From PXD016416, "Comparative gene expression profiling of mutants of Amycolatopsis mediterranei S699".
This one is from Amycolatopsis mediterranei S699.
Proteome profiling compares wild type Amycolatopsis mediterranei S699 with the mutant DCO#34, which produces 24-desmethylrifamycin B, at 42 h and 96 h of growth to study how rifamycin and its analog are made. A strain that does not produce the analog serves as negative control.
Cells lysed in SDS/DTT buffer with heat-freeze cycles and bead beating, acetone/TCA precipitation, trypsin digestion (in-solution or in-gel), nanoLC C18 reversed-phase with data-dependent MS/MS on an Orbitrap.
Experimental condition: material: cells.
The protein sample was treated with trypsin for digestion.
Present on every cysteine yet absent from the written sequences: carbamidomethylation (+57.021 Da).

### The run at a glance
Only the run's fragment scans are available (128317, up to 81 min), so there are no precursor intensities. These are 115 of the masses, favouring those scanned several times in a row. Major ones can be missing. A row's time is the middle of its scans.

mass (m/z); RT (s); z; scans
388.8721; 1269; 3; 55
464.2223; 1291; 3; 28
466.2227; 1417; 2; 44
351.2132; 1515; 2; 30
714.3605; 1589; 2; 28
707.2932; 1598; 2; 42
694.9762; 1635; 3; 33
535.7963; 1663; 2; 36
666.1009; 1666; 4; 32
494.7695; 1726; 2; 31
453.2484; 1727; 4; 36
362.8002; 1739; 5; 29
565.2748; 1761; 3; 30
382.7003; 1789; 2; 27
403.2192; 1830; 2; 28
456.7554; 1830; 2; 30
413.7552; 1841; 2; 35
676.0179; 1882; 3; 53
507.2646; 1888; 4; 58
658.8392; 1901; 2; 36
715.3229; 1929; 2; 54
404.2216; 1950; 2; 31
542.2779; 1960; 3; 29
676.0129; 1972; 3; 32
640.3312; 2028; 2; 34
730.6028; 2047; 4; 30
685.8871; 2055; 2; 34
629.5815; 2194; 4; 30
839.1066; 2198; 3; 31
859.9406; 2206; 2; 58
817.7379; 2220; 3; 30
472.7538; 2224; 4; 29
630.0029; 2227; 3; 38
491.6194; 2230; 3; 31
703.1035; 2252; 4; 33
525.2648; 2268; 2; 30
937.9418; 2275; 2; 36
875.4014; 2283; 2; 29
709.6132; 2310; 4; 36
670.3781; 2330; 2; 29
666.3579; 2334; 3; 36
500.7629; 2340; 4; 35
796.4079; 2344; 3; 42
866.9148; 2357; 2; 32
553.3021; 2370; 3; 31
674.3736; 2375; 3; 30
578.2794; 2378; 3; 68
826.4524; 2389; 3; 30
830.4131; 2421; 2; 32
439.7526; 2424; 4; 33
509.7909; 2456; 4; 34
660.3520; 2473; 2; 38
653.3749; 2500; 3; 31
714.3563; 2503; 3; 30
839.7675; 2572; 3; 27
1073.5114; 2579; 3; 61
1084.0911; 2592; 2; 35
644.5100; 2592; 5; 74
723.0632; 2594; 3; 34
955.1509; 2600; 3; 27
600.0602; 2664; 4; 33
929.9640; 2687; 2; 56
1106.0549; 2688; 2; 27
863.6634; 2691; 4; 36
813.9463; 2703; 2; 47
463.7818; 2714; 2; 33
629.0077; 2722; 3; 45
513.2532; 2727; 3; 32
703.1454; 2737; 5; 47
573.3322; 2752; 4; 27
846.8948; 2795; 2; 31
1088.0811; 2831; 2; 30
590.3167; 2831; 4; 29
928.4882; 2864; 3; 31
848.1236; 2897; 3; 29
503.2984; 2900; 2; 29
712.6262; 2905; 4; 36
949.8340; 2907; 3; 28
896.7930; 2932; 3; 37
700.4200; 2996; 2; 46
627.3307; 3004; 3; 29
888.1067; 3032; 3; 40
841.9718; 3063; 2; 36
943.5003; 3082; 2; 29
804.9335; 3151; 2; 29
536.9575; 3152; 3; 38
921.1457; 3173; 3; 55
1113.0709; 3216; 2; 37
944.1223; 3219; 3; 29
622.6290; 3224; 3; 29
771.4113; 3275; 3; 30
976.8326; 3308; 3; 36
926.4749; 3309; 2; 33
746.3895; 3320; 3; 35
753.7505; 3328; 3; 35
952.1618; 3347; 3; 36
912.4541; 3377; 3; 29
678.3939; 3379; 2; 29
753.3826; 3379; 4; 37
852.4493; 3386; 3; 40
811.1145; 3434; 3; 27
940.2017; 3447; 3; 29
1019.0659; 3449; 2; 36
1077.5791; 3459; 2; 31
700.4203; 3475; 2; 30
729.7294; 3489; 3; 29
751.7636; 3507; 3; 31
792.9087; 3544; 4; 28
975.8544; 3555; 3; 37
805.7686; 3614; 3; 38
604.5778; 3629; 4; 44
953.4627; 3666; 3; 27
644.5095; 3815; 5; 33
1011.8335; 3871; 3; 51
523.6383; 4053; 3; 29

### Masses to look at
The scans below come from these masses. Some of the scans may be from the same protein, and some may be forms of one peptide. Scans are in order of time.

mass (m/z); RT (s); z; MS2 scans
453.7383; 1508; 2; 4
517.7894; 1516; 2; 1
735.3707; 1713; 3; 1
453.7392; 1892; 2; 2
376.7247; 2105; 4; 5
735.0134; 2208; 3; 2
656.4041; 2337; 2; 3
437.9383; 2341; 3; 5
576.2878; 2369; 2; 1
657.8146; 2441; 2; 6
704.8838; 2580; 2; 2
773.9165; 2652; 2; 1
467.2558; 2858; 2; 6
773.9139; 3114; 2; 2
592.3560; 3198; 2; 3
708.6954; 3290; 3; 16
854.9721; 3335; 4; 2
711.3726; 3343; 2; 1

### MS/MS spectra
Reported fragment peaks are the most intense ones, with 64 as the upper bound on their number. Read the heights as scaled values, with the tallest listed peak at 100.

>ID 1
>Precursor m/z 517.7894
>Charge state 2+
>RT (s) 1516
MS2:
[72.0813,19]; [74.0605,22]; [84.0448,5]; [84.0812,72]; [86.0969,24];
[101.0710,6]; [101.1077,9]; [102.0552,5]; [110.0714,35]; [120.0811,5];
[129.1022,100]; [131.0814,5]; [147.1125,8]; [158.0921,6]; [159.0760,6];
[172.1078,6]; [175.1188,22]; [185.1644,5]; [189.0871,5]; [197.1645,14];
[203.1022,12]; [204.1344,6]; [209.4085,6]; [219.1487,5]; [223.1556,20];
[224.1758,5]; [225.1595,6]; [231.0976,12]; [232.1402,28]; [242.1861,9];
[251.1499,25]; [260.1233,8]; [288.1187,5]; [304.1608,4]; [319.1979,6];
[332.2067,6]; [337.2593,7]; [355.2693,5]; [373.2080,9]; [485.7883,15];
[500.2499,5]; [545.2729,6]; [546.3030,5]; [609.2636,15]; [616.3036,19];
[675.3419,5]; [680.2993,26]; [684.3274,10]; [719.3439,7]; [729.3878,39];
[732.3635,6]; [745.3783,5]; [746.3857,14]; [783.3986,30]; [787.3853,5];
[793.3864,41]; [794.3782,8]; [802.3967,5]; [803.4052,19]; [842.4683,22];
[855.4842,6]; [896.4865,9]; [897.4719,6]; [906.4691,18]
Fragment annotation: 84.0812 [K-NH3 immonium], 793.3864 [y7], 729.3878 [y7-CH4SO], 680.2993 [y6], 86.0969 [L/I immonium], 175.1188 [y1], 74.0605 [T immonium], 842.4683 [y8-CH4SO], 616.3036 [y6-CH4SO], 906.4691 [y8], 609.2636 [y5], 485.7883 [precursor-CH4SO^2], 101.1077 [a1], 242.1861 [b2], 337.2593 [b3-H2O], 158.0921 [y1-NH3], 225.1595 [b2-NH3], 224.1758 [b2-H2O], 355.2693 [b3], 84.0448 [E-H2O immonium], 102.0552 [E immonium], 304.1608 [y2]
Matches:
#1 KLLATGM(+15.99)ER	0.99

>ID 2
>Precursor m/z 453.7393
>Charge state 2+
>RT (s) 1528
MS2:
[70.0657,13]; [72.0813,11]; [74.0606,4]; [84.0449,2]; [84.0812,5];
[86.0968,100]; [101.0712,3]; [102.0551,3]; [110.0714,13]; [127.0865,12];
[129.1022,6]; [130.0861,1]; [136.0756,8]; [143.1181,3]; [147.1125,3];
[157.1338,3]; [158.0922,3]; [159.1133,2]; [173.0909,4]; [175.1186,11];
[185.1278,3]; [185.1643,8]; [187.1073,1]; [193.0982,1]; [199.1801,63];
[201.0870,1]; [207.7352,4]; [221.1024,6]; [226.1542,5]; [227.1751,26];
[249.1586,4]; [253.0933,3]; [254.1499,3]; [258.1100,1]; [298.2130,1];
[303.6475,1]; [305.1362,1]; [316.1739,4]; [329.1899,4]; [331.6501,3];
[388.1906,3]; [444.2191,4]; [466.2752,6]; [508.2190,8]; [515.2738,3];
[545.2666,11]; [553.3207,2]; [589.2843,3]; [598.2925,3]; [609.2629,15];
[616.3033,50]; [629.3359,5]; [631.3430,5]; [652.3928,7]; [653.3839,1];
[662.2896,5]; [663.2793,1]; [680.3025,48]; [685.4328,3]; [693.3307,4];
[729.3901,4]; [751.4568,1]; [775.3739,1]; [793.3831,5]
Relative to scan 1, the neutral mass is about 128.10 Da lighter. Recurring here: scan 1's y1, y5, y6 and y7. Shifted by that mass: that scan's b3 to 227.1751 (b2 here).
Fragment annotation: 86.0968 [L/I immonium], 199.1801 [a2], 616.3033 [y6-CH4SO], 680.3025 [y6], 227.1751 [b2], 609.2629 [y5], 545.2666 [y5-CH4SO], 175.1186 [y1], 508.2190 [y4], 793.3831 [y7], 662.2896 [y6-H2O], 444.2191 [y4-CH4SO], 173.0909 [int AT], 729.3901 [y7-CH4SO], 74.0606 [T immonium], 388.1906 [y7-H2O^2], 158.0922 [y1-NH3], 185.1278 [int LA], 331.6501 [y6-H2O^2], 157.1338 [int LA-CO], 102.0551 [E immonium], 84.0449 [E-H2O immonium], 298.2130 [b3], 663.2793 [y6-NH3], 305.1362 [y5^2], 775.3739 [y7-H2O]
Matches:
#1 LLATGM(+15.99)ER	0.99

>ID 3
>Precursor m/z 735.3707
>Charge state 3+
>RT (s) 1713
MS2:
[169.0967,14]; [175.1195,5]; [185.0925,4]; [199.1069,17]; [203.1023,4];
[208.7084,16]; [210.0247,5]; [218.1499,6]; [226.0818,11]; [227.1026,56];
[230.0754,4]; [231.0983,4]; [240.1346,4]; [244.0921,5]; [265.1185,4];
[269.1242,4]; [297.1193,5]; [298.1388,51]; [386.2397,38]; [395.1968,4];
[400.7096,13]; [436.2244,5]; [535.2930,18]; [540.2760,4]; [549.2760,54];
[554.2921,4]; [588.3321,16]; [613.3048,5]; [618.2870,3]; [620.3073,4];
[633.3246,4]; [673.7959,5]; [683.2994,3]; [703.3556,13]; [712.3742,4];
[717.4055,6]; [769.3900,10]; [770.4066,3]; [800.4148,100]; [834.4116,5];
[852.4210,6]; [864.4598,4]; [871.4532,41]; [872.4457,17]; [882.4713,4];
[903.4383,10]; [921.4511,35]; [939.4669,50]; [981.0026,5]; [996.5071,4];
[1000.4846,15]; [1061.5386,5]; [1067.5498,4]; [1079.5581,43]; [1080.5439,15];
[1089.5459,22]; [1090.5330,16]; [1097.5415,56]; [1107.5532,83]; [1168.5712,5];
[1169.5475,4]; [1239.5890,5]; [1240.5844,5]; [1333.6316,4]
Fragment annotation: 800.4148 [y8], 1107.5532 [b12], 1097.5415 [y11], 227.1026 [int PE], 549.2760 [y11^2], 298.1388 [int APE], 939.4669 [b10], 1079.5581 [a12], 871.4532 [y9], 386.2397 [y4], 921.4511 [b10-H2O], 1089.5459 [b12-H2O], 199.1069 [int TP], 588.3321 [y6], 1090.5330 [b12-NH3], 1000.4846 [y10], 169.0967 [int PA], 703.3556 [y7], 400.7096 [y8^2], 226.0818 [b2-H2O], 218.1499 [y2], 852.4210 [b9], 1168.5712 [y12], 613.3048 [b6], 297.1193 [b3-H2O], 244.0921 [b2], 834.4116 [b9-H2O], 981.0026 [y21^2], 436.2244 [y9^2], 240.1346 [int PAA], 633.3246 [y13^2], 1333.6316 [b14], 185.0925 [int SP], 203.1023 [int TT], 540.2760 [y11-H2O^2]
Matches:
#1 ENAAARPAASPAPEAPDTTPAAK	0.99

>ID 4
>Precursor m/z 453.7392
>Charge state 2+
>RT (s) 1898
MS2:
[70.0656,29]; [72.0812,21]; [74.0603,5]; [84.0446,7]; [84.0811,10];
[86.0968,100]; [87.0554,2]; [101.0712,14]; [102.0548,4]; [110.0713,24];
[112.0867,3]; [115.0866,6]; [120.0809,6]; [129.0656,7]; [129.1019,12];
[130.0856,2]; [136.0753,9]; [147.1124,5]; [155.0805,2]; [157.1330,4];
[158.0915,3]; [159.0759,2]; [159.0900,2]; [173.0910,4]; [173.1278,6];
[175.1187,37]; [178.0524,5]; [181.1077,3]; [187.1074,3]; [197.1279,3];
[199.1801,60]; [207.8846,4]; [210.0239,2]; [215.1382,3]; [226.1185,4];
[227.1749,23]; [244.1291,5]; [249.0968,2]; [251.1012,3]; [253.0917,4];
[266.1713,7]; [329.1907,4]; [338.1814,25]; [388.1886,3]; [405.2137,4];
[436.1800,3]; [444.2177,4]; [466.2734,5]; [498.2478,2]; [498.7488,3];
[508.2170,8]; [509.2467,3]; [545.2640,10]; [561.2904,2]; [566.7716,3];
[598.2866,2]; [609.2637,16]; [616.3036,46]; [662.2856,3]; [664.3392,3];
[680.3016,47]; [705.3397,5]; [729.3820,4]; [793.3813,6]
Same precursor as scan 2, but 6 min later. The peaks in common include scan 2's b2, y1, y4, y5, y6 and y7.
Fragment annotation: 86.0968 [L/I immonium], 199.1801 [a2], 680.3016 [y6], 616.3036 [y6-CH4SO], 175.1187 [y1], 227.1749 [b2], 609.2637 [y5], 545.2640 [y5-CH4SO], 508.2170 [y4], 84.0446 [E-H2O immonium], 793.3813 [y7], 74.0603 [T immonium], 444.2177 [y4-CH4SO], 729.3820 [y7-CH4SO], 173.0910 [int AT], 102.0548 [E immonium], 158.0915 [y1-NH3], 388.1886 [y7-H2O^2], 662.2856 [y6-H2O], 112.0867 [R-NH3 immonium], 159.0759 [int TG], 155.0805 [int AT-H2O]
Matches:
#1 LLATGM(+15.99)ER	0.99

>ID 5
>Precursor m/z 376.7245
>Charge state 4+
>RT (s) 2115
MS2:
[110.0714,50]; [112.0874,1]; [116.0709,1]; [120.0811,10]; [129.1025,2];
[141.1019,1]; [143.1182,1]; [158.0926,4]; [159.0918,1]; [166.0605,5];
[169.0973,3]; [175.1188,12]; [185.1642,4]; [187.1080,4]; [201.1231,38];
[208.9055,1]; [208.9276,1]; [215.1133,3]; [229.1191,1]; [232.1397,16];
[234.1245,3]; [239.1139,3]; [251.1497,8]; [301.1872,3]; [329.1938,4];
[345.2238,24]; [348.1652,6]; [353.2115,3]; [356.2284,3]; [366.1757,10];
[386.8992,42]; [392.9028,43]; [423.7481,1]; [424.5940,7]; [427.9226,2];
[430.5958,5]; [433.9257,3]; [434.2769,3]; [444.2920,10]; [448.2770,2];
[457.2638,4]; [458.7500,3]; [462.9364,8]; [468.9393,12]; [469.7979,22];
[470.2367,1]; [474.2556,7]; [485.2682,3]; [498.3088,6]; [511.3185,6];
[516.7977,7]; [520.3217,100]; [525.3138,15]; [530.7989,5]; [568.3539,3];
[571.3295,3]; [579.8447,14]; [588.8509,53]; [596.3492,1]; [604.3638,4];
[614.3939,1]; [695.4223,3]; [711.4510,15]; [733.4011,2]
Fragment annotation: 520.3217 [y10^2], 588.8509 [y11^2], 110.0714 [H immonium], 392.9028 [y11^3], 201.1231 [int DI-CO], 345.2238 [y3], 469.7979 [y9^2], 232.1397 [y2], 711.4510 [y7], 579.8447 [y11-H2O^2], 175.1188 [y1], 468.9393 [y13^3], 366.1757 [int DIH], 444.2920 [y4], 251.1497 [int IH], 474.2556 [b9^2], 511.3185 [y10-H2O^2], 530.7989 [b10^2], 430.5958 [y12^3], 158.0926 [y1-NH3], 329.1938 [int TAR], 187.1080 [a2], 239.1139 [int HT], 215.1133 [y2-NH3], 356.2284 [y7^2], 571.3295 [b11-H2O^2], 434.2769 [y8^2], 229.1191 [int DI], 112.0874 [R-NH3 immonium], 614.3939 [y6]
Matches:
#1 VDIHTARPGIVIGR	0.99

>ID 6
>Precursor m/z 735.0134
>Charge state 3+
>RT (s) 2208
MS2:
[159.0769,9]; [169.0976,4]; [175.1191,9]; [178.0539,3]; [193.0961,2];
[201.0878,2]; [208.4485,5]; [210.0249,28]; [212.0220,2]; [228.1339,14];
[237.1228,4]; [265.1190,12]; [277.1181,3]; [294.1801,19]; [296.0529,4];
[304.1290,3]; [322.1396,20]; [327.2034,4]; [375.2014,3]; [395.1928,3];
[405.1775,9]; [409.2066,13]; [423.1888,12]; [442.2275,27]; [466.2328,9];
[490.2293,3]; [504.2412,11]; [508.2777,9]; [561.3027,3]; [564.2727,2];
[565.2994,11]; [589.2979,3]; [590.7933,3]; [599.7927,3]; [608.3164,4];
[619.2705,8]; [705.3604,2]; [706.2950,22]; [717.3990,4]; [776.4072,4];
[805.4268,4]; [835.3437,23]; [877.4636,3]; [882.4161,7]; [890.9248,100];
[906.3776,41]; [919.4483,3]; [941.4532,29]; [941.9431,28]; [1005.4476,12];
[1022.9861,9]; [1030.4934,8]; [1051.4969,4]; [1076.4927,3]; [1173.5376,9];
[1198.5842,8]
Fragment annotation: 890.9248 [y16^2], 906.3776 [y8], 941.4532 [y17^2], 941.9431 [b18-NH3^2], 442.2275 [b8-H2O^2], 835.3437 [y7], 706.2950 [y6], 322.1396 [b3], 1005.4476 [y9], 265.1190 [int YT], 423.1888 [b4], 504.2412 [y4], 565.2994 [int PEPAVA], 175.1191 [y1], 159.0769 [b2], 405.1775 [b4-H2O], 1173.5376 [y11], 1022.9861 [y18^2], 1198.5842 [b11], 619.2705 [y5], 1030.4934 [b9], 882.4161 [y16-NH3^2], 169.0976 [int PA], 1051.4969 [y19^2], 237.1228 [int YT-CO], 608.3164 [int PQRPE], 590.7933 [b11-H2O^2], 395.1928 [a4], 304.1290 [b3-H2O], 599.7927 [b11^2], 375.2014 [y3], 490.2293 [int YTPQ], 1076.4927 [y10], 201.0878 [int AE], 564.2727 [b10^2]
Matches:
#1 TGYTPQRPEPAVAESDEAER	0.99

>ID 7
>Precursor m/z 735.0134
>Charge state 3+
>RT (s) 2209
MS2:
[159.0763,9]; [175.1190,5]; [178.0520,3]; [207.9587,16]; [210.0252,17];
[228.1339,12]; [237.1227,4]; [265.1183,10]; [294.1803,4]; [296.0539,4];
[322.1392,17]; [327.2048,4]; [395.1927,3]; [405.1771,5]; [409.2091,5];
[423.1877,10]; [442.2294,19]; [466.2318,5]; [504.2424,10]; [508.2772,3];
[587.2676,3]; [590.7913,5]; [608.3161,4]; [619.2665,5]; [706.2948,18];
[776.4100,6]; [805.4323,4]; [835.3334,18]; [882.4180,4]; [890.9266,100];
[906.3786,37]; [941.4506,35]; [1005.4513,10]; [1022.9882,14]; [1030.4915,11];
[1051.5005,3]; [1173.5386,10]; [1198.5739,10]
The same precursor as scan 6 and at about the same time. The peaks in common include that scan's y7, y8, y9, y11, y16^2, y17^2, y18^2 and y19^2.
Fragment annotation: 890.9266 [y16^2], 906.3786 [y8], 941.4506 [y17^2], 442.2294 [b8-H2O^2], 706.2948 [y6], 835.3334 [y7], 322.1392 [b3], 1022.9882 [y18^2], 1030.4915 [b9], 265.1183 [int YT], 423.1877 [b4], 504.2424 [y4], 1005.4513 [y9], 1173.5386 [y11], 1198.5739 [b11], 159.0763 [b2], 619.2665 [y5], 175.1190 [y1], 590.7913 [b11-H2O^2], 405.1771 [b4-H2O], 237.1227 [int YT-CO], 608.3161 [int PQRPE], 882.4180 [y16-NH3^2], 1051.5005 [y19^2], 587.2676 [y11^2], 395.1927 [a4]
Matches:
#1 TGYTPQRPEPAVAESDEAER	0.99

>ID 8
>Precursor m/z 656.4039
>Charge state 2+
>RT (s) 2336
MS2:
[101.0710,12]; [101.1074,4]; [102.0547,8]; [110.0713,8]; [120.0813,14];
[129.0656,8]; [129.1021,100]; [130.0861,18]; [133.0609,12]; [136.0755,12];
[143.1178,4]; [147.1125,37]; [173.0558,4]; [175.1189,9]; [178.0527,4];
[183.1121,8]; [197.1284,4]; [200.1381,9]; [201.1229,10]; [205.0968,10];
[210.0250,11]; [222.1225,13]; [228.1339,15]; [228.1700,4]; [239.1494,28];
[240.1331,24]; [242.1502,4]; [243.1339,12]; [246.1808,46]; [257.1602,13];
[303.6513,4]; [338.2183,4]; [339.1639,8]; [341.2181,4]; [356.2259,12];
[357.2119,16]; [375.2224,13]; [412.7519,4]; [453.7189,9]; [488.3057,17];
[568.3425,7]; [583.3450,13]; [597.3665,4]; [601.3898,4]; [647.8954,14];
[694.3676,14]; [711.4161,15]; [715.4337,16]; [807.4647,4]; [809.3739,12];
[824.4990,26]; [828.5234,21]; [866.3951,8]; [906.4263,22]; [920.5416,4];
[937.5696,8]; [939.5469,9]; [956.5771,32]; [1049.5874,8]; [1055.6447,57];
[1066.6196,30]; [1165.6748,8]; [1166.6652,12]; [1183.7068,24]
Fragment annotation: 129.1021 [y1-H2O], 1055.6447 [y9], 246.1808 [y2], 147.1125 [y1], 956.5771 [y8], 1066.6196 [b9], 239.1494 [b2-H2O], 824.4990 [b7], 1183.7068 [y10], 240.1331 [b2-NH3], 828.5234 [y7], 130.0861 [y1-NH3], 488.3057 [y4], 357.2119 [y3-H2O], 715.4337 [y6], 711.4161 [b6], 228.1339 [int QV], 647.8954 [precursor-NH3^2], 375.2224 [y3], 583.3450 [b10^2], 257.1602 [b2], 356.2259 [b3], 1166.6652 [y10-NH3], 243.1339 [int LE], 101.0710 [Q immonium], 939.5469 [y8-NH3], 200.1381 [int QV-CO], 1049.5874 [b9-NH3], 1165.6748 [b10], 937.5696 [b8], 102.0547 [E immonium], 101.1074 [a1], 601.3898 [y5], 228.1700 [y2-H2O], 597.3665 [b5], 341.2181 [int VQL], 920.5416 [b8-NH3], 242.1502 [int QL], 807.4647 [b7-NH3], 412.7519 [b7^2], 338.2183 [b3-H2O]
Matches:
#1 KQVQLNILEVK	0.99

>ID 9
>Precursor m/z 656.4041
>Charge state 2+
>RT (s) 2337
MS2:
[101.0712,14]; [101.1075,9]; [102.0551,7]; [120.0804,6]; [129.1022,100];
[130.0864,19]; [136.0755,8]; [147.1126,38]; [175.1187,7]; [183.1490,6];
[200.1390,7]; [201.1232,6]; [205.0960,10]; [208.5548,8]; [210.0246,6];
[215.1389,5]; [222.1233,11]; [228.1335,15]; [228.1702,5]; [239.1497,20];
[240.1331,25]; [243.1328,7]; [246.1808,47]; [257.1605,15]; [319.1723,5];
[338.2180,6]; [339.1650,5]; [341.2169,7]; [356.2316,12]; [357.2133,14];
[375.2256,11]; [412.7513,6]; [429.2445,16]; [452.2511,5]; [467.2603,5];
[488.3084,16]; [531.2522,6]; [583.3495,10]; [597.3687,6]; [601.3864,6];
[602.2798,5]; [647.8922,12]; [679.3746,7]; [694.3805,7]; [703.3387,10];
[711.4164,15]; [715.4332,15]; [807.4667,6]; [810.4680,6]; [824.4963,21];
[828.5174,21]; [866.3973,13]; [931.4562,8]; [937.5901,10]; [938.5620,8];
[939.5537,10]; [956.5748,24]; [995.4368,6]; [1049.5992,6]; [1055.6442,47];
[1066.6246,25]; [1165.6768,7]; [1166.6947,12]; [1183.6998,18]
Same precursor as scan 8 and at about the same time. The peaks in common include scan 8's y3, y4, y5, y6, y7, y8, y9 and y10.
Fragment annotation: 129.1022 [y1-H2O], 246.1808 [y2], 1055.6442 [y9], 147.1126 [y1], 240.1331 [b2-NH3], 1066.6246 [b9], 956.5748 [y8], 828.5174 [y7], 824.4963 [b7], 239.1497 [b2-H2O], 130.0864 [y1-NH3], 1183.6998 [y10], 488.3084 [y4], 715.4332 [y6], 711.4164 [b6], 257.1605 [b2], 228.1335 [int QV], 357.2133 [y3-H2O], 101.0712 [Q immonium], 647.8922 [precursor-NH3^2], 356.2316 [b3], 375.2256 [y3], 937.5901 [b8], 939.5537 [y8-NH3], 583.3495 [b10^2], 101.1075 [a1], 938.5620 [y8-H2O], 243.1328 [int LE], 200.1390 [int QV-CO], 694.3805 [b6-NH3], 341.2169 [int VQL], 102.0551 [E immonium], 601.3864 [y5], 597.3687 [b5], 807.4667 [b7-NH3], 1049.5992 [b9-NH3], 338.2180 [b3-H2O], 412.7513 [b7^2], 467.2603 [b4-NH3], 228.1702 [y2-H2O], 215.1389 [int LE-CO]
Matches:
#1 KQVQLNILEVK	0.99
Probable co-eluting peptide: FGLEYTAPDGSR (2+), giving 175.1187 [y1], 205.0960 [b2], 319.1723 [y3], 531.2522 [y5], 703.3387 [y7], 866.3973 [y8], 995.4368 [y9]

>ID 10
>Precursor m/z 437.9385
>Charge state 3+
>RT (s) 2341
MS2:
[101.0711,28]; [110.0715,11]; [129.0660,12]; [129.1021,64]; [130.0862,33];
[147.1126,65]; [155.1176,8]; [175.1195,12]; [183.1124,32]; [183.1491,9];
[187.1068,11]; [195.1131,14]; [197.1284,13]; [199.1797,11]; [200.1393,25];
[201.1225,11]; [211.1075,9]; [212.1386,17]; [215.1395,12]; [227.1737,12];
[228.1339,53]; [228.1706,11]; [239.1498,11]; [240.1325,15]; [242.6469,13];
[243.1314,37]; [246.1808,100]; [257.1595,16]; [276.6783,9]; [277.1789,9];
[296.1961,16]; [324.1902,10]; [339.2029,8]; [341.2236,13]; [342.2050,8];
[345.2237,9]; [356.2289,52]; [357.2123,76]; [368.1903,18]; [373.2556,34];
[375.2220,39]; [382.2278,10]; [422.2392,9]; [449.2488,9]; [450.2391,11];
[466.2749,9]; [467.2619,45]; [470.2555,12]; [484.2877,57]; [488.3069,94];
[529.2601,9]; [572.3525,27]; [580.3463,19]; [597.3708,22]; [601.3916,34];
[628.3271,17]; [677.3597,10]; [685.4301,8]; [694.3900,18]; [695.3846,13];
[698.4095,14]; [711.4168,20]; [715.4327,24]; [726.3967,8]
Same neutral mass as scan 9, at another charge and at about the same time. Recurring here: that scan's b5, b6, y1, y2, y3, y4, y5 and y6.
Fragment annotation: 246.1808 [y2], 488.3069 [y4], 357.2123 [y3-H2O], 147.1126 [y1], 129.1021 [y1-H2O], 484.2877 [b4], 228.1339 [int QV], 356.2289 [b3], 467.2619 [b4-NH3], 375.2220 [y3], 243.1314 [int LE], 601.3916 [y5], 130.0862 [y1-NH3], 101.0711 [Q immonium], 200.1393 [int QV-CO], 715.4327 [y6], 597.3708 [b5], 711.4168 [b6], 580.3463 [b5-NH3], 694.3900 [b6-NH3], 257.1595 [b2], 240.1325 [b2-NH3], 698.4095 [y6-NH3], 242.6469 [b4^2], 215.1395 [int LE-CO], 227.1737 [int IL], 228.1706 [y2-H2O], 199.1797 [int IL-CO], 239.1498 [b2-H2O], 466.2749 [b4-H2O], 339.2029 [b3-NH3]
Matches:
#1 KQVQLNILEVK	0.99

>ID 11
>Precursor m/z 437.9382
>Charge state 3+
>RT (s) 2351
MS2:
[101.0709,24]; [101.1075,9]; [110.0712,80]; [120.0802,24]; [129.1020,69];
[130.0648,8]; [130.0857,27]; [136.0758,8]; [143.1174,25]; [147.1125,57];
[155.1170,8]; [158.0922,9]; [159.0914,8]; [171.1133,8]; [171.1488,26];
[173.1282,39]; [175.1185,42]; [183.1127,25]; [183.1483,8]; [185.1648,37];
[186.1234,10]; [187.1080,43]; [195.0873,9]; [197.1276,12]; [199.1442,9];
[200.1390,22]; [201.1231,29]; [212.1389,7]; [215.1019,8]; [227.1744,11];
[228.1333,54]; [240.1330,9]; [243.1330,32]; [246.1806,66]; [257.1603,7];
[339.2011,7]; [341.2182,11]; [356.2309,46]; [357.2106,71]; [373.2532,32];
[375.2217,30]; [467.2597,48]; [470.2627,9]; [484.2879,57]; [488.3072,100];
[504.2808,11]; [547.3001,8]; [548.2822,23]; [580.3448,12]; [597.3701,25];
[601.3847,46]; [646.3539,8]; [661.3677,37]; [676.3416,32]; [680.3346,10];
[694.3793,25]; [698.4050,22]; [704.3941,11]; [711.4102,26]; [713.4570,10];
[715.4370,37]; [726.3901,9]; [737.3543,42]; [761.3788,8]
Same neutral mass as scan 8, at another charge and at about the same time. The peaks in common include that scan's b5, b6, y1, y2, y3, y4, y5 and y6.
Fragment annotation: 488.3072 [y4], 357.2106 [y3-H2O], 129.1020 [y1-H2O], 246.1806 [y2], 147.1125 [y1], 484.2879 [b4], 228.1333 [int QV], 467.2597 [b4-NH3], 601.3847 [y5], 356.2309 [b3], 715.4370 [y6], 243.1330 [int LE], 375.2217 [y3], 130.0857 [y1-NH3], 711.4102 [b6], 597.3701 [b5], 694.3793 [b6-NH3], 120.0802 [b2-H2O^2], 101.0709 [Q immonium], 200.1390 [int QV-CO], 698.4050 [y6-NH3], 580.3448 [b5-NH3], 341.2182 [int VQL], 227.1744 [int IL], 240.1330 [b2-NH3], 470.2627 [int NILE], 101.1075 [a1], 339.2011 [b3-NH3], 257.1603 [b2]
Matches:
#1 KQVQLNILEVK	0.99

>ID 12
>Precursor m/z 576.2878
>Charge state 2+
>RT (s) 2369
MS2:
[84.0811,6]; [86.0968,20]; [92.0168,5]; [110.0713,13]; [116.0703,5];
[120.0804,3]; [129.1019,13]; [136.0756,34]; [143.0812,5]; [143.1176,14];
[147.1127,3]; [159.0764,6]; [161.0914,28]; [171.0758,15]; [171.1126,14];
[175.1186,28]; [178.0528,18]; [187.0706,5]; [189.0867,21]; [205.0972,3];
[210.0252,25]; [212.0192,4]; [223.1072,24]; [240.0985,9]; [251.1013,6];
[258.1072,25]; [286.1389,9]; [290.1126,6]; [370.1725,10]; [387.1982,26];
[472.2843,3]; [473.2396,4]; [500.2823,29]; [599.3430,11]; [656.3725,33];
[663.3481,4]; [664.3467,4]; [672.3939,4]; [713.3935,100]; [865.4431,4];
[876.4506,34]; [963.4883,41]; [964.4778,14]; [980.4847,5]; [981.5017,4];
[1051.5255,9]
Fragment annotation: 713.3935 [y7], 963.4883 [y9], 136.0756 [Y immonium], 876.4506 [y8], 656.3725 [y6], 500.2823 [y4], 161.0914 [a2], 175.1186 [y1], 387.1982 [y3], 258.1072 [b3-H2O], 223.1072 [int SY-CO], 189.0867 [b2], 86.0968 [L/I immonium], 171.0758 [b2-H2O], 370.1725 [y3-NH3], 251.1013 [int SY], 473.2396 [y9-H2O^2]
Matches:
#1 TSSYGGVLPDR	0.99

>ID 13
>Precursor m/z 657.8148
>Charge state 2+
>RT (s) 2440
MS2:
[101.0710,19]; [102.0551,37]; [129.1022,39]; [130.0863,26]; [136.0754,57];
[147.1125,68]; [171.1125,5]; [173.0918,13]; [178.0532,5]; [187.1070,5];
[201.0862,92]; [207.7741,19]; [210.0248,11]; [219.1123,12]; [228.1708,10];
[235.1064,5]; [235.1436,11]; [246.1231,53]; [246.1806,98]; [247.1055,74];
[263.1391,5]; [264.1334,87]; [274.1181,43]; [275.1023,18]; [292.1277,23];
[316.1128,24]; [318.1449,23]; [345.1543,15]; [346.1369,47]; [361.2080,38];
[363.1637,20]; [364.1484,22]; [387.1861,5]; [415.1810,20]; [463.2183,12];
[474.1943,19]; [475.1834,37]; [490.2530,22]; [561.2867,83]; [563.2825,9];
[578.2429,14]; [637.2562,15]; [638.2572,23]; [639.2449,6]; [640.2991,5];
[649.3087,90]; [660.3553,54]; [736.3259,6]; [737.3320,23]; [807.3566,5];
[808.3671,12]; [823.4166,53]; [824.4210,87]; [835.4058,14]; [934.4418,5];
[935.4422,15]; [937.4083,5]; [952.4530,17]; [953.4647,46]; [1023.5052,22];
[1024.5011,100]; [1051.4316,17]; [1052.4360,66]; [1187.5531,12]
Fragment annotation: 246.1806 [y2], 201.0862 [int AE], 264.1334 [a2], 561.2867 [y5], 147.1125 [y1], 136.0754 [Y immonium], 660.3553 [y6], 823.4166 [y7], 346.1369 [b3-NH3], 274.1181 [b2-H2O], 129.1022 [y1-H2O], 361.2080 [y3], 475.1834 [b4-NH3], 102.0551 [E immonium], 130.0863 [y1-NH3], 316.1128 [int AED], 292.1277 [b2], 490.2530 [y4], 1023.5052 [y9], 364.1484 [int YAE], 415.1810 [int VAED], 363.1637 [b3], 101.0710 [a1], 474.1943 [b4-H2O], 275.1023 [b2-NH3], 1051.4316 [b9-H2O], 952.4530 [y8], 637.2562 [b5-H2O], 935.4422 [y8-NH3], 345.1543 [b3-H2O], 173.0918 [int AE-CO], 463.2183 [int AEYV], 235.1436 [int YV-CO], 228.1708 [y2-H2O], 736.3259 [b6-H2O], 263.1391 [int YV], 171.1125 [int VA], 934.4418 [y8-H2O], 807.3566 [b7-H2O], 235.1064 [int YA]
Matches:
#1 QYAEYVAEDVK	0.99

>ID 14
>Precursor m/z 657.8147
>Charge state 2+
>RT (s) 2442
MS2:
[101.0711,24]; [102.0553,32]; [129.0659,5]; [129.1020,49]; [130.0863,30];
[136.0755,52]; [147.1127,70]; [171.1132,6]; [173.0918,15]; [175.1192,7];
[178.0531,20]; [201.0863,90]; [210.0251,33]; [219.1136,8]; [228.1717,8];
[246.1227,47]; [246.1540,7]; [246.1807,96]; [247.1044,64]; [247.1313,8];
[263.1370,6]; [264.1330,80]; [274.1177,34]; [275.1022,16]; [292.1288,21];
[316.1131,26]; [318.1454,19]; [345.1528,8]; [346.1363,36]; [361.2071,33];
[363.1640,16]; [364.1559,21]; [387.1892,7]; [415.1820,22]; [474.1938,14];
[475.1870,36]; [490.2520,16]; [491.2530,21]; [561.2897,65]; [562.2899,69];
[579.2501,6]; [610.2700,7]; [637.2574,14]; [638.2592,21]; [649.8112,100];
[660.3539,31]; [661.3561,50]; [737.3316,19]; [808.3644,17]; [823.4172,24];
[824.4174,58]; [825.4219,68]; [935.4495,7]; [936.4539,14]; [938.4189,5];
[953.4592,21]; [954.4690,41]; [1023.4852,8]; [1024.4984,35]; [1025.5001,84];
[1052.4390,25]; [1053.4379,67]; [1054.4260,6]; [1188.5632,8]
The same precursor as scan 13 and at about the same time. The peaks in common include that scan's b3, y1, y2, y3, y4, y5, y6 and y7.
Fragment annotation: 246.1807 [y2], 264.1330 [a2], 147.1127 [y1], 561.2897 [y5], 136.0755 [Y immonium], 129.1020 [y1-H2O], 346.1363 [b3-NH3], 274.1177 [b2-H2O], 361.2071 [y3], 102.0553 [E immonium], 660.3539 [y6], 130.0863 [y1-NH3], 316.1131 [int AED], 823.4172 [y7], 101.0711 [a1], 415.1820 [int VAED], 292.1288 [b2], 275.1022 [b2-NH3], 490.2520 [y4], 363.1640 [b3], 637.2574 [b5-H2O], 474.1938 [b4-H2O], 345.1528 [b3-H2O], 228.1717 [y2-H2O]
Matches:
#1 QYAEYVAEDVK	0.99

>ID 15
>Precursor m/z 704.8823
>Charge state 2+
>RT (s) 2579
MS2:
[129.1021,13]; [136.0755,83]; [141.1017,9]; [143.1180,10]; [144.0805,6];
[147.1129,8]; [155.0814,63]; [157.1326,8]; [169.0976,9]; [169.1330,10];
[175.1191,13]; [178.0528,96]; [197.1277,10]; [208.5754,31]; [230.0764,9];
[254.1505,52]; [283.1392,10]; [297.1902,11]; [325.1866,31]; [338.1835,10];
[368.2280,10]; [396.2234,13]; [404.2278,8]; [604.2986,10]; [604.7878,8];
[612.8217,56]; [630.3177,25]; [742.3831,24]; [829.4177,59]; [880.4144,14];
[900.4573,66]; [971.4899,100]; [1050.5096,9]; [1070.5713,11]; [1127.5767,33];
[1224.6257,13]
Fragment annotation: 971.4899 [y8], 136.0755 [Y immonium], 900.4573 [y7], 155.0814 [int PG], 829.4177 [y6], 612.8217 [y11^2], 254.1505 [int PGV], 1127.5767 [y10], 325.1866 [int APGV], 742.3831 [y5], 1224.6257 [y11], 396.2234 [int PGVAA], 175.1191 [y1], 1070.5713 [y9], 338.1835 [y2], 604.2986 [y11-NH3^2], 169.0976 [int AP], 141.1017 [int AP-CO], 157.1326 [a2]
Matches:
#1 IAPGVAASYLQYR	0.99

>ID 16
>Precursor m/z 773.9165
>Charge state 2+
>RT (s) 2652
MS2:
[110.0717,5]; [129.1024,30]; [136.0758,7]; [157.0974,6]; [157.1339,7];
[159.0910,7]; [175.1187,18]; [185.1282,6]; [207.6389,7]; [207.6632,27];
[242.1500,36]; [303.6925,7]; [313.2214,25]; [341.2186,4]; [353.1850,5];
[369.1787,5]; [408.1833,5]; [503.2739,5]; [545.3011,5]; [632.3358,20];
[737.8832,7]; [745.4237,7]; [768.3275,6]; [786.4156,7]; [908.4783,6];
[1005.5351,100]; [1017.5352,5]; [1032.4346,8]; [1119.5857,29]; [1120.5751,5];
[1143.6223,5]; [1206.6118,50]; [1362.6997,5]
Fragment annotation: 1005.5351 [y8], 1206.6118 [y10], 242.1500 [b3], 129.1024 [int GV-CO], 1119.5857 [y9], 313.2214 [a4], 632.3358 [y5], 175.1187 [y1], 136.0758 [Y immonium], 745.4237 [y6], 157.1339 [a2], 157.0974 [int GV], 185.1282 [b2], 908.4783 [y7], 545.3011 [y4], 1362.6997 [y12], 503.2739 [y8^2], 341.2186 [b4]
Matches:
#1 LAGVSNPYLSQIER	0.99

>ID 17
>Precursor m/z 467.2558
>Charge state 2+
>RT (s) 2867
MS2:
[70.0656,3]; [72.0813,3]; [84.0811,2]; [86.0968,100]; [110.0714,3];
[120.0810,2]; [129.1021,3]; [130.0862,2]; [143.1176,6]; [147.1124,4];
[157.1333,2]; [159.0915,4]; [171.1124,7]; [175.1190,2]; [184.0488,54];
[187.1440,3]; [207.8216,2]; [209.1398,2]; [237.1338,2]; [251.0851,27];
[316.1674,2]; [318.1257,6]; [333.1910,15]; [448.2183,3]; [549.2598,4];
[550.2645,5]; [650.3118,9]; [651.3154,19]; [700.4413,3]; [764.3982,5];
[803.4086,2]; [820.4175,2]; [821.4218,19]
Fragment annotation: 86.0968 [L/I immonium], 333.1910 [y2], 650.3118 [y5], 171.1124 [b2], 143.1176 [a2], 318.1257 [int TTD], 549.2598 [y4], 147.1124 [y1], 159.0915 [W immonium], 129.1021 [y1-H2O], 448.2183 [y3], 820.4175 [y7], 316.1674 [y2-NH3], 84.0811 [K-NH3 immonium], 130.0862 [y1-NH3]
Matches:
#1 LGITTDWK	0.99

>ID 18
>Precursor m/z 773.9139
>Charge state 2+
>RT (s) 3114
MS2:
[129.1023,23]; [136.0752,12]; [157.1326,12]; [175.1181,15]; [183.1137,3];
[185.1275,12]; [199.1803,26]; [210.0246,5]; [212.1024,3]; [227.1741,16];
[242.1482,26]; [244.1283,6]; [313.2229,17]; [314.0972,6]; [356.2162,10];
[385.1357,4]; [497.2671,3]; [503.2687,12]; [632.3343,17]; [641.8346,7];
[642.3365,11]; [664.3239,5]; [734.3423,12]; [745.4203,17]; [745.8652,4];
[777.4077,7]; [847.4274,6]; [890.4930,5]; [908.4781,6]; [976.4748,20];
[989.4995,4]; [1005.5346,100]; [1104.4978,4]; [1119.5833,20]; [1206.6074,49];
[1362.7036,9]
The same precursor as scan 16, but 8 min later. Recurring here: scan 16's y5, y6, y7, y8, y8^2, y9, y10 and y12.
Fragment annotation: 1005.5346 [y8], 1206.6074 [y10], 242.1482 [b3], 1119.5833 [y9], 745.4203 [y6], 632.3343 [y5], 175.1181 [y1], 136.0752 [Y immonium], 157.1326 [a2], 503.2687 [y8^2], 185.1275 [b2], 1362.7036 [y12], 908.4781 [y7], 244.1283 [int GVS], 212.1024 [int NP]
Matches:
#1 LAGVSNPYLSQIER	0.99

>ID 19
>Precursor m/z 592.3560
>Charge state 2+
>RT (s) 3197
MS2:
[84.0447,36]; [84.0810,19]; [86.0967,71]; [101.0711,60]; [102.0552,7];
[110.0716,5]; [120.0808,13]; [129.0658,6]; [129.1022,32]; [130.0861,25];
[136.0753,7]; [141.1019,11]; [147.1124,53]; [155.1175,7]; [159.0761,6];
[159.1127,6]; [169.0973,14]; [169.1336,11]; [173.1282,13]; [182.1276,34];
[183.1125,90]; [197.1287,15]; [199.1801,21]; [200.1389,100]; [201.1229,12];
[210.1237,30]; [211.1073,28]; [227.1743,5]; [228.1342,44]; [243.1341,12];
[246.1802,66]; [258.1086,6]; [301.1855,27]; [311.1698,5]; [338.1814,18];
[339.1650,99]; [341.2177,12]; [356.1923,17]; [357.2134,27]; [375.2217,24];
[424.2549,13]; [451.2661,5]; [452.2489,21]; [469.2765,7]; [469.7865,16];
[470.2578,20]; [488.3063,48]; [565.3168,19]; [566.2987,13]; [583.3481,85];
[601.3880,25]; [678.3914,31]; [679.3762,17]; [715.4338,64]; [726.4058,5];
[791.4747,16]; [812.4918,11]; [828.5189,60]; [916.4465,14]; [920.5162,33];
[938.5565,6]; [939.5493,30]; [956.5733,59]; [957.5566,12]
Against scan 11, this peptide measures about 128.10 Da lighter. Recurring here: scan 11's y1, y2, y3, y4, y5 and y6. Shifted by that mass: scan 11's b3 to 228.1342 (b2 here), b4 to 356.1923 (b3 here), b5 to 469.2765 (b4 here).
Fragment annotation: 200.1389 [a2], 339.1650 [b3-NH3], 583.3481 [precursor-H2O^2], 86.0967 [L/I immonium], 246.1802 [y2], 715.4338 [y6], 101.0711 [a1], 828.5189 [y7], 956.5733 [y8], 147.1124 [y1], 488.3063 [y4], 228.1342 [b2], 84.0447 [E-H2O immonium], 920.5162 [b8-H2O], 129.1022 [y1-H2O], 678.3914 [b6-H2O], 939.5493 [y8-NH3], 210.1237 [b2-H2O], 211.1073 [b2-NH3], 357.2134 [y3-H2O], 130.0861 [y1-NH3], 601.3880 [y5], 375.2217 [y3], 199.1801 [int IL-CO], 452.2489 [b4-NH3], 470.2578 [int NILE], 84.0810 [K-NH3 immonium], 338.1814 [b3-H2O], 356.1923 [b3], 679.3762 [b6-NH3], 469.7865 [y8-H2O^2], 791.4747 [b7-H2O], 341.2177 [int VQL], 243.1341 [int LE], 102.0552 [E immonium], 469.2765 [b4], 938.5565 [y8-H2O], 227.1743 [int IL], 451.2661 [b4-H2O]
Matches:
#1 QVQLNILEVK	0.99

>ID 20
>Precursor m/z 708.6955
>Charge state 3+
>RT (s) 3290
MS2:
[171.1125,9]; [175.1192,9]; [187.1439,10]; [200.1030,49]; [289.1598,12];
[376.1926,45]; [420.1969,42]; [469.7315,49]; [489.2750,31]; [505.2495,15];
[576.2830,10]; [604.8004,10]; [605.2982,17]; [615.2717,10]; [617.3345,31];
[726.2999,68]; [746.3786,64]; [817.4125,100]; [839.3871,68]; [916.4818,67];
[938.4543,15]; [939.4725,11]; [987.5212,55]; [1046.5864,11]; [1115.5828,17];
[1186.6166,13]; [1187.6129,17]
Fragment annotation: 817.4125 [y7], 839.3871 [b8], 726.2999 [b7], 916.4818 [y8], 746.3786 [y6], 987.5212 [y9], 200.1030 [int AQ], 376.1926 [y3], 617.3345 [y5], 489.2750 [y4], 1115.5828 [y10], 1187.6129 [y11 isotope], 938.4543 [b9], 1186.6166 [y11], 289.1598 [y2], 175.1192 [y1], 171.1125 [int VA]
Matches:
#1 NPEADAQLVAQAVAEQLSNR	0.99

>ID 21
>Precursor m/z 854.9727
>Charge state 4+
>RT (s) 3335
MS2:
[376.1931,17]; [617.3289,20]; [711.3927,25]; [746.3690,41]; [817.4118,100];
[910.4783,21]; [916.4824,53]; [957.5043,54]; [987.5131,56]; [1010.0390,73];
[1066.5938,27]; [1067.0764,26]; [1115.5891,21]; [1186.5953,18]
Relative to scan 20, this peptide measures about 1292.80 Da heavier. The peaks in common include that scan's y3, y5, y6, y7, y8, y9, y10 and y11.
Fragment annotation: 817.4118 [y7], 1010.0390 [b18^2], 987.5131 [y9], 916.4824 [y8], 746.3690 [y6], 1066.5938 [b19^2], 711.3927 [b19^3], 910.4783 [b16^2], 1115.5891 [y10], 617.3289 [y5], 1186.5953 [y11], 376.1931 [y3]
Matches:
#1 KQVQLNILEVKNPEADAQLVAQAVAEQLSNR	0.90

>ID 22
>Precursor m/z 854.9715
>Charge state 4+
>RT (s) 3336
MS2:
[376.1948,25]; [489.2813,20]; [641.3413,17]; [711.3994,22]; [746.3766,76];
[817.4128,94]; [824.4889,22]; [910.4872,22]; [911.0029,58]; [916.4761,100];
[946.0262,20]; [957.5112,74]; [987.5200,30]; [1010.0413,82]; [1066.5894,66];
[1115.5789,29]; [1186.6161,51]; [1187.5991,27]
Same precursor as scan 21 and at about the same time. Shared peaks include that scan's b19^3, y3, y6, y7, y8, y9, y10 and y11.
Fragment annotation: 916.4761 [y8], 817.4128 [y7], 1010.0413 [b18^2], 746.3766 [y6], 1066.5894 [b19^2], 1186.6161 [y11], 987.5200 [y9], 1115.5789 [y10], 376.1948 [y3], 711.3994 [b19^3], 824.4889 [b7], 910.4872 [b16^2], 489.2813 [y4], 946.0262 [b17^2]
Matches:
#1 KQVQLNILEVKNPEADAQLVAQAVAEQLSNR	0.90

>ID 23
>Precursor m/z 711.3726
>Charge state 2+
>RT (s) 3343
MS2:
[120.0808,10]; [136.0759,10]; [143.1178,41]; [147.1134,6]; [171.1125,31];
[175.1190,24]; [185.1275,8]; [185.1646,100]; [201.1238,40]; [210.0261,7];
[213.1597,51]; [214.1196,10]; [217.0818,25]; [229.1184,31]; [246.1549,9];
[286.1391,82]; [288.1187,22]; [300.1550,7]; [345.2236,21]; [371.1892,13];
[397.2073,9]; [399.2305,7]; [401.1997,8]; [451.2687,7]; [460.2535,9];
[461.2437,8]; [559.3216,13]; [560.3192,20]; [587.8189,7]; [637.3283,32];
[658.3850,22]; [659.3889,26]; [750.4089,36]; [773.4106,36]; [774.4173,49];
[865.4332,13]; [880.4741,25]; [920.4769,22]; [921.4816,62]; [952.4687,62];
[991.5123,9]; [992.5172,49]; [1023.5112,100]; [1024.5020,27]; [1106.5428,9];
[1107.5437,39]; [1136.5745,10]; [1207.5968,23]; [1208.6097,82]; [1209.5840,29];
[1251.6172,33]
Fragment annotation: 1023.5112 [y9], 286.1391 [b3], 952.4687 [y8], 143.1178 [a2], 750.4089 [y6], 1251.6172 [y11], 637.3283 [y5], 171.1125 [b2], 175.1190 [y1], 865.4332 [y7], 371.1892 [int ADIA], 136.0759 [Y immonium], 1136.5745 [y10], 300.1550 [int ADI], 399.2305 [b4], 451.2687 [y3]
Matches:
#1 VADIASDIGEYIR	0.90
Probable co-eluting peptide: VLTDAFDVVDVAR (2+), giving 213.1597 [b2], 246.1549 [y2], 345.2236 [y3], 460.2535 [y4], 559.3216 [y5], 658.3850 [y6], 773.4106 [y7], 920.4769 [y8], 991.5123 [y9], 1106.5428 [y10], 1207.5968 [y11]

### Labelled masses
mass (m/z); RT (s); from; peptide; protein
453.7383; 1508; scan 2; LLATGM(+15.99)ER; rpsC
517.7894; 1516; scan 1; KLLATGM(+15.99)ER; rpsC
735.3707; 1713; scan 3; ENAAARPAASPAPEAPDTTPAAK; XRE family transcriptional regulator (A0A9R0NQT0)
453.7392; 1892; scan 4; LLATGM(+15.99)ER; rpsC
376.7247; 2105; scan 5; VDIHTARPGIVIGR; rpsC
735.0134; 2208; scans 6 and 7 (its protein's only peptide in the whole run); TGYTPQRPEPAVAESDEAER; Uncharacterized protein (A0A9R0NZA9) (rests on one peptide)
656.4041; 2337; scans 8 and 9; KQVQLNILEVK; rpsC
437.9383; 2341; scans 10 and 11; KQVQLNILEVK; rpsC
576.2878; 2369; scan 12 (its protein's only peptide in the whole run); TSSYGGVLPDR; Zn-dependent protease with MMP-like domain (A0A9R0U5M4) (rests on one peptide)
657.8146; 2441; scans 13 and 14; QYAEYVAEDVK; rpsC
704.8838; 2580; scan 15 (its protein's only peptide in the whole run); IAPGVAASYLQYR; Methyltransferase (A0A9R0UD64) (rests on one peptide)
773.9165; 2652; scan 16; LAGVSNPYLSQIER; XRE family transcriptional regulator (A0A9R0NQT0)
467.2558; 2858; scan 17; LGITTDWK; rpsC
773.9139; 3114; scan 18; LAGVSNPYLSQIER; XRE family transcriptional regulator (A0A9R0NQT0)
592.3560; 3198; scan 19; QVQLNILEVK; rpsC
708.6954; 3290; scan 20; NPEADAQLVAQAVAEQLSNR; rpsC
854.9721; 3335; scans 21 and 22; KQVQLNILEVKNPEADAQLVAQAVAEQLSNR; rpsC
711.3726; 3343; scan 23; VADIASDIGEYIR; XRE family transcriptional regulator (A0A9R0NQT0)

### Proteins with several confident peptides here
- Scans 1, 2, 4, 5, 8, 9, 10, 11, 13, 14, 17, 19, 20, 21 and 22: 9 peptides of Small ribosomal subunit protein uS3 (rpsC, A0A9R0NRB5). These scans cover residues 12-19, 27-37, 40-48, 65-78 and 96-126 of its 279 residues.
- Scans 3, 16, 18 and 23: 3 peptides of XRE family transcriptional regulator (RAM_02190, A0A9R0NQT0). These scans cover residues 4-16, 32-45 and 112-134 of its 139 residues.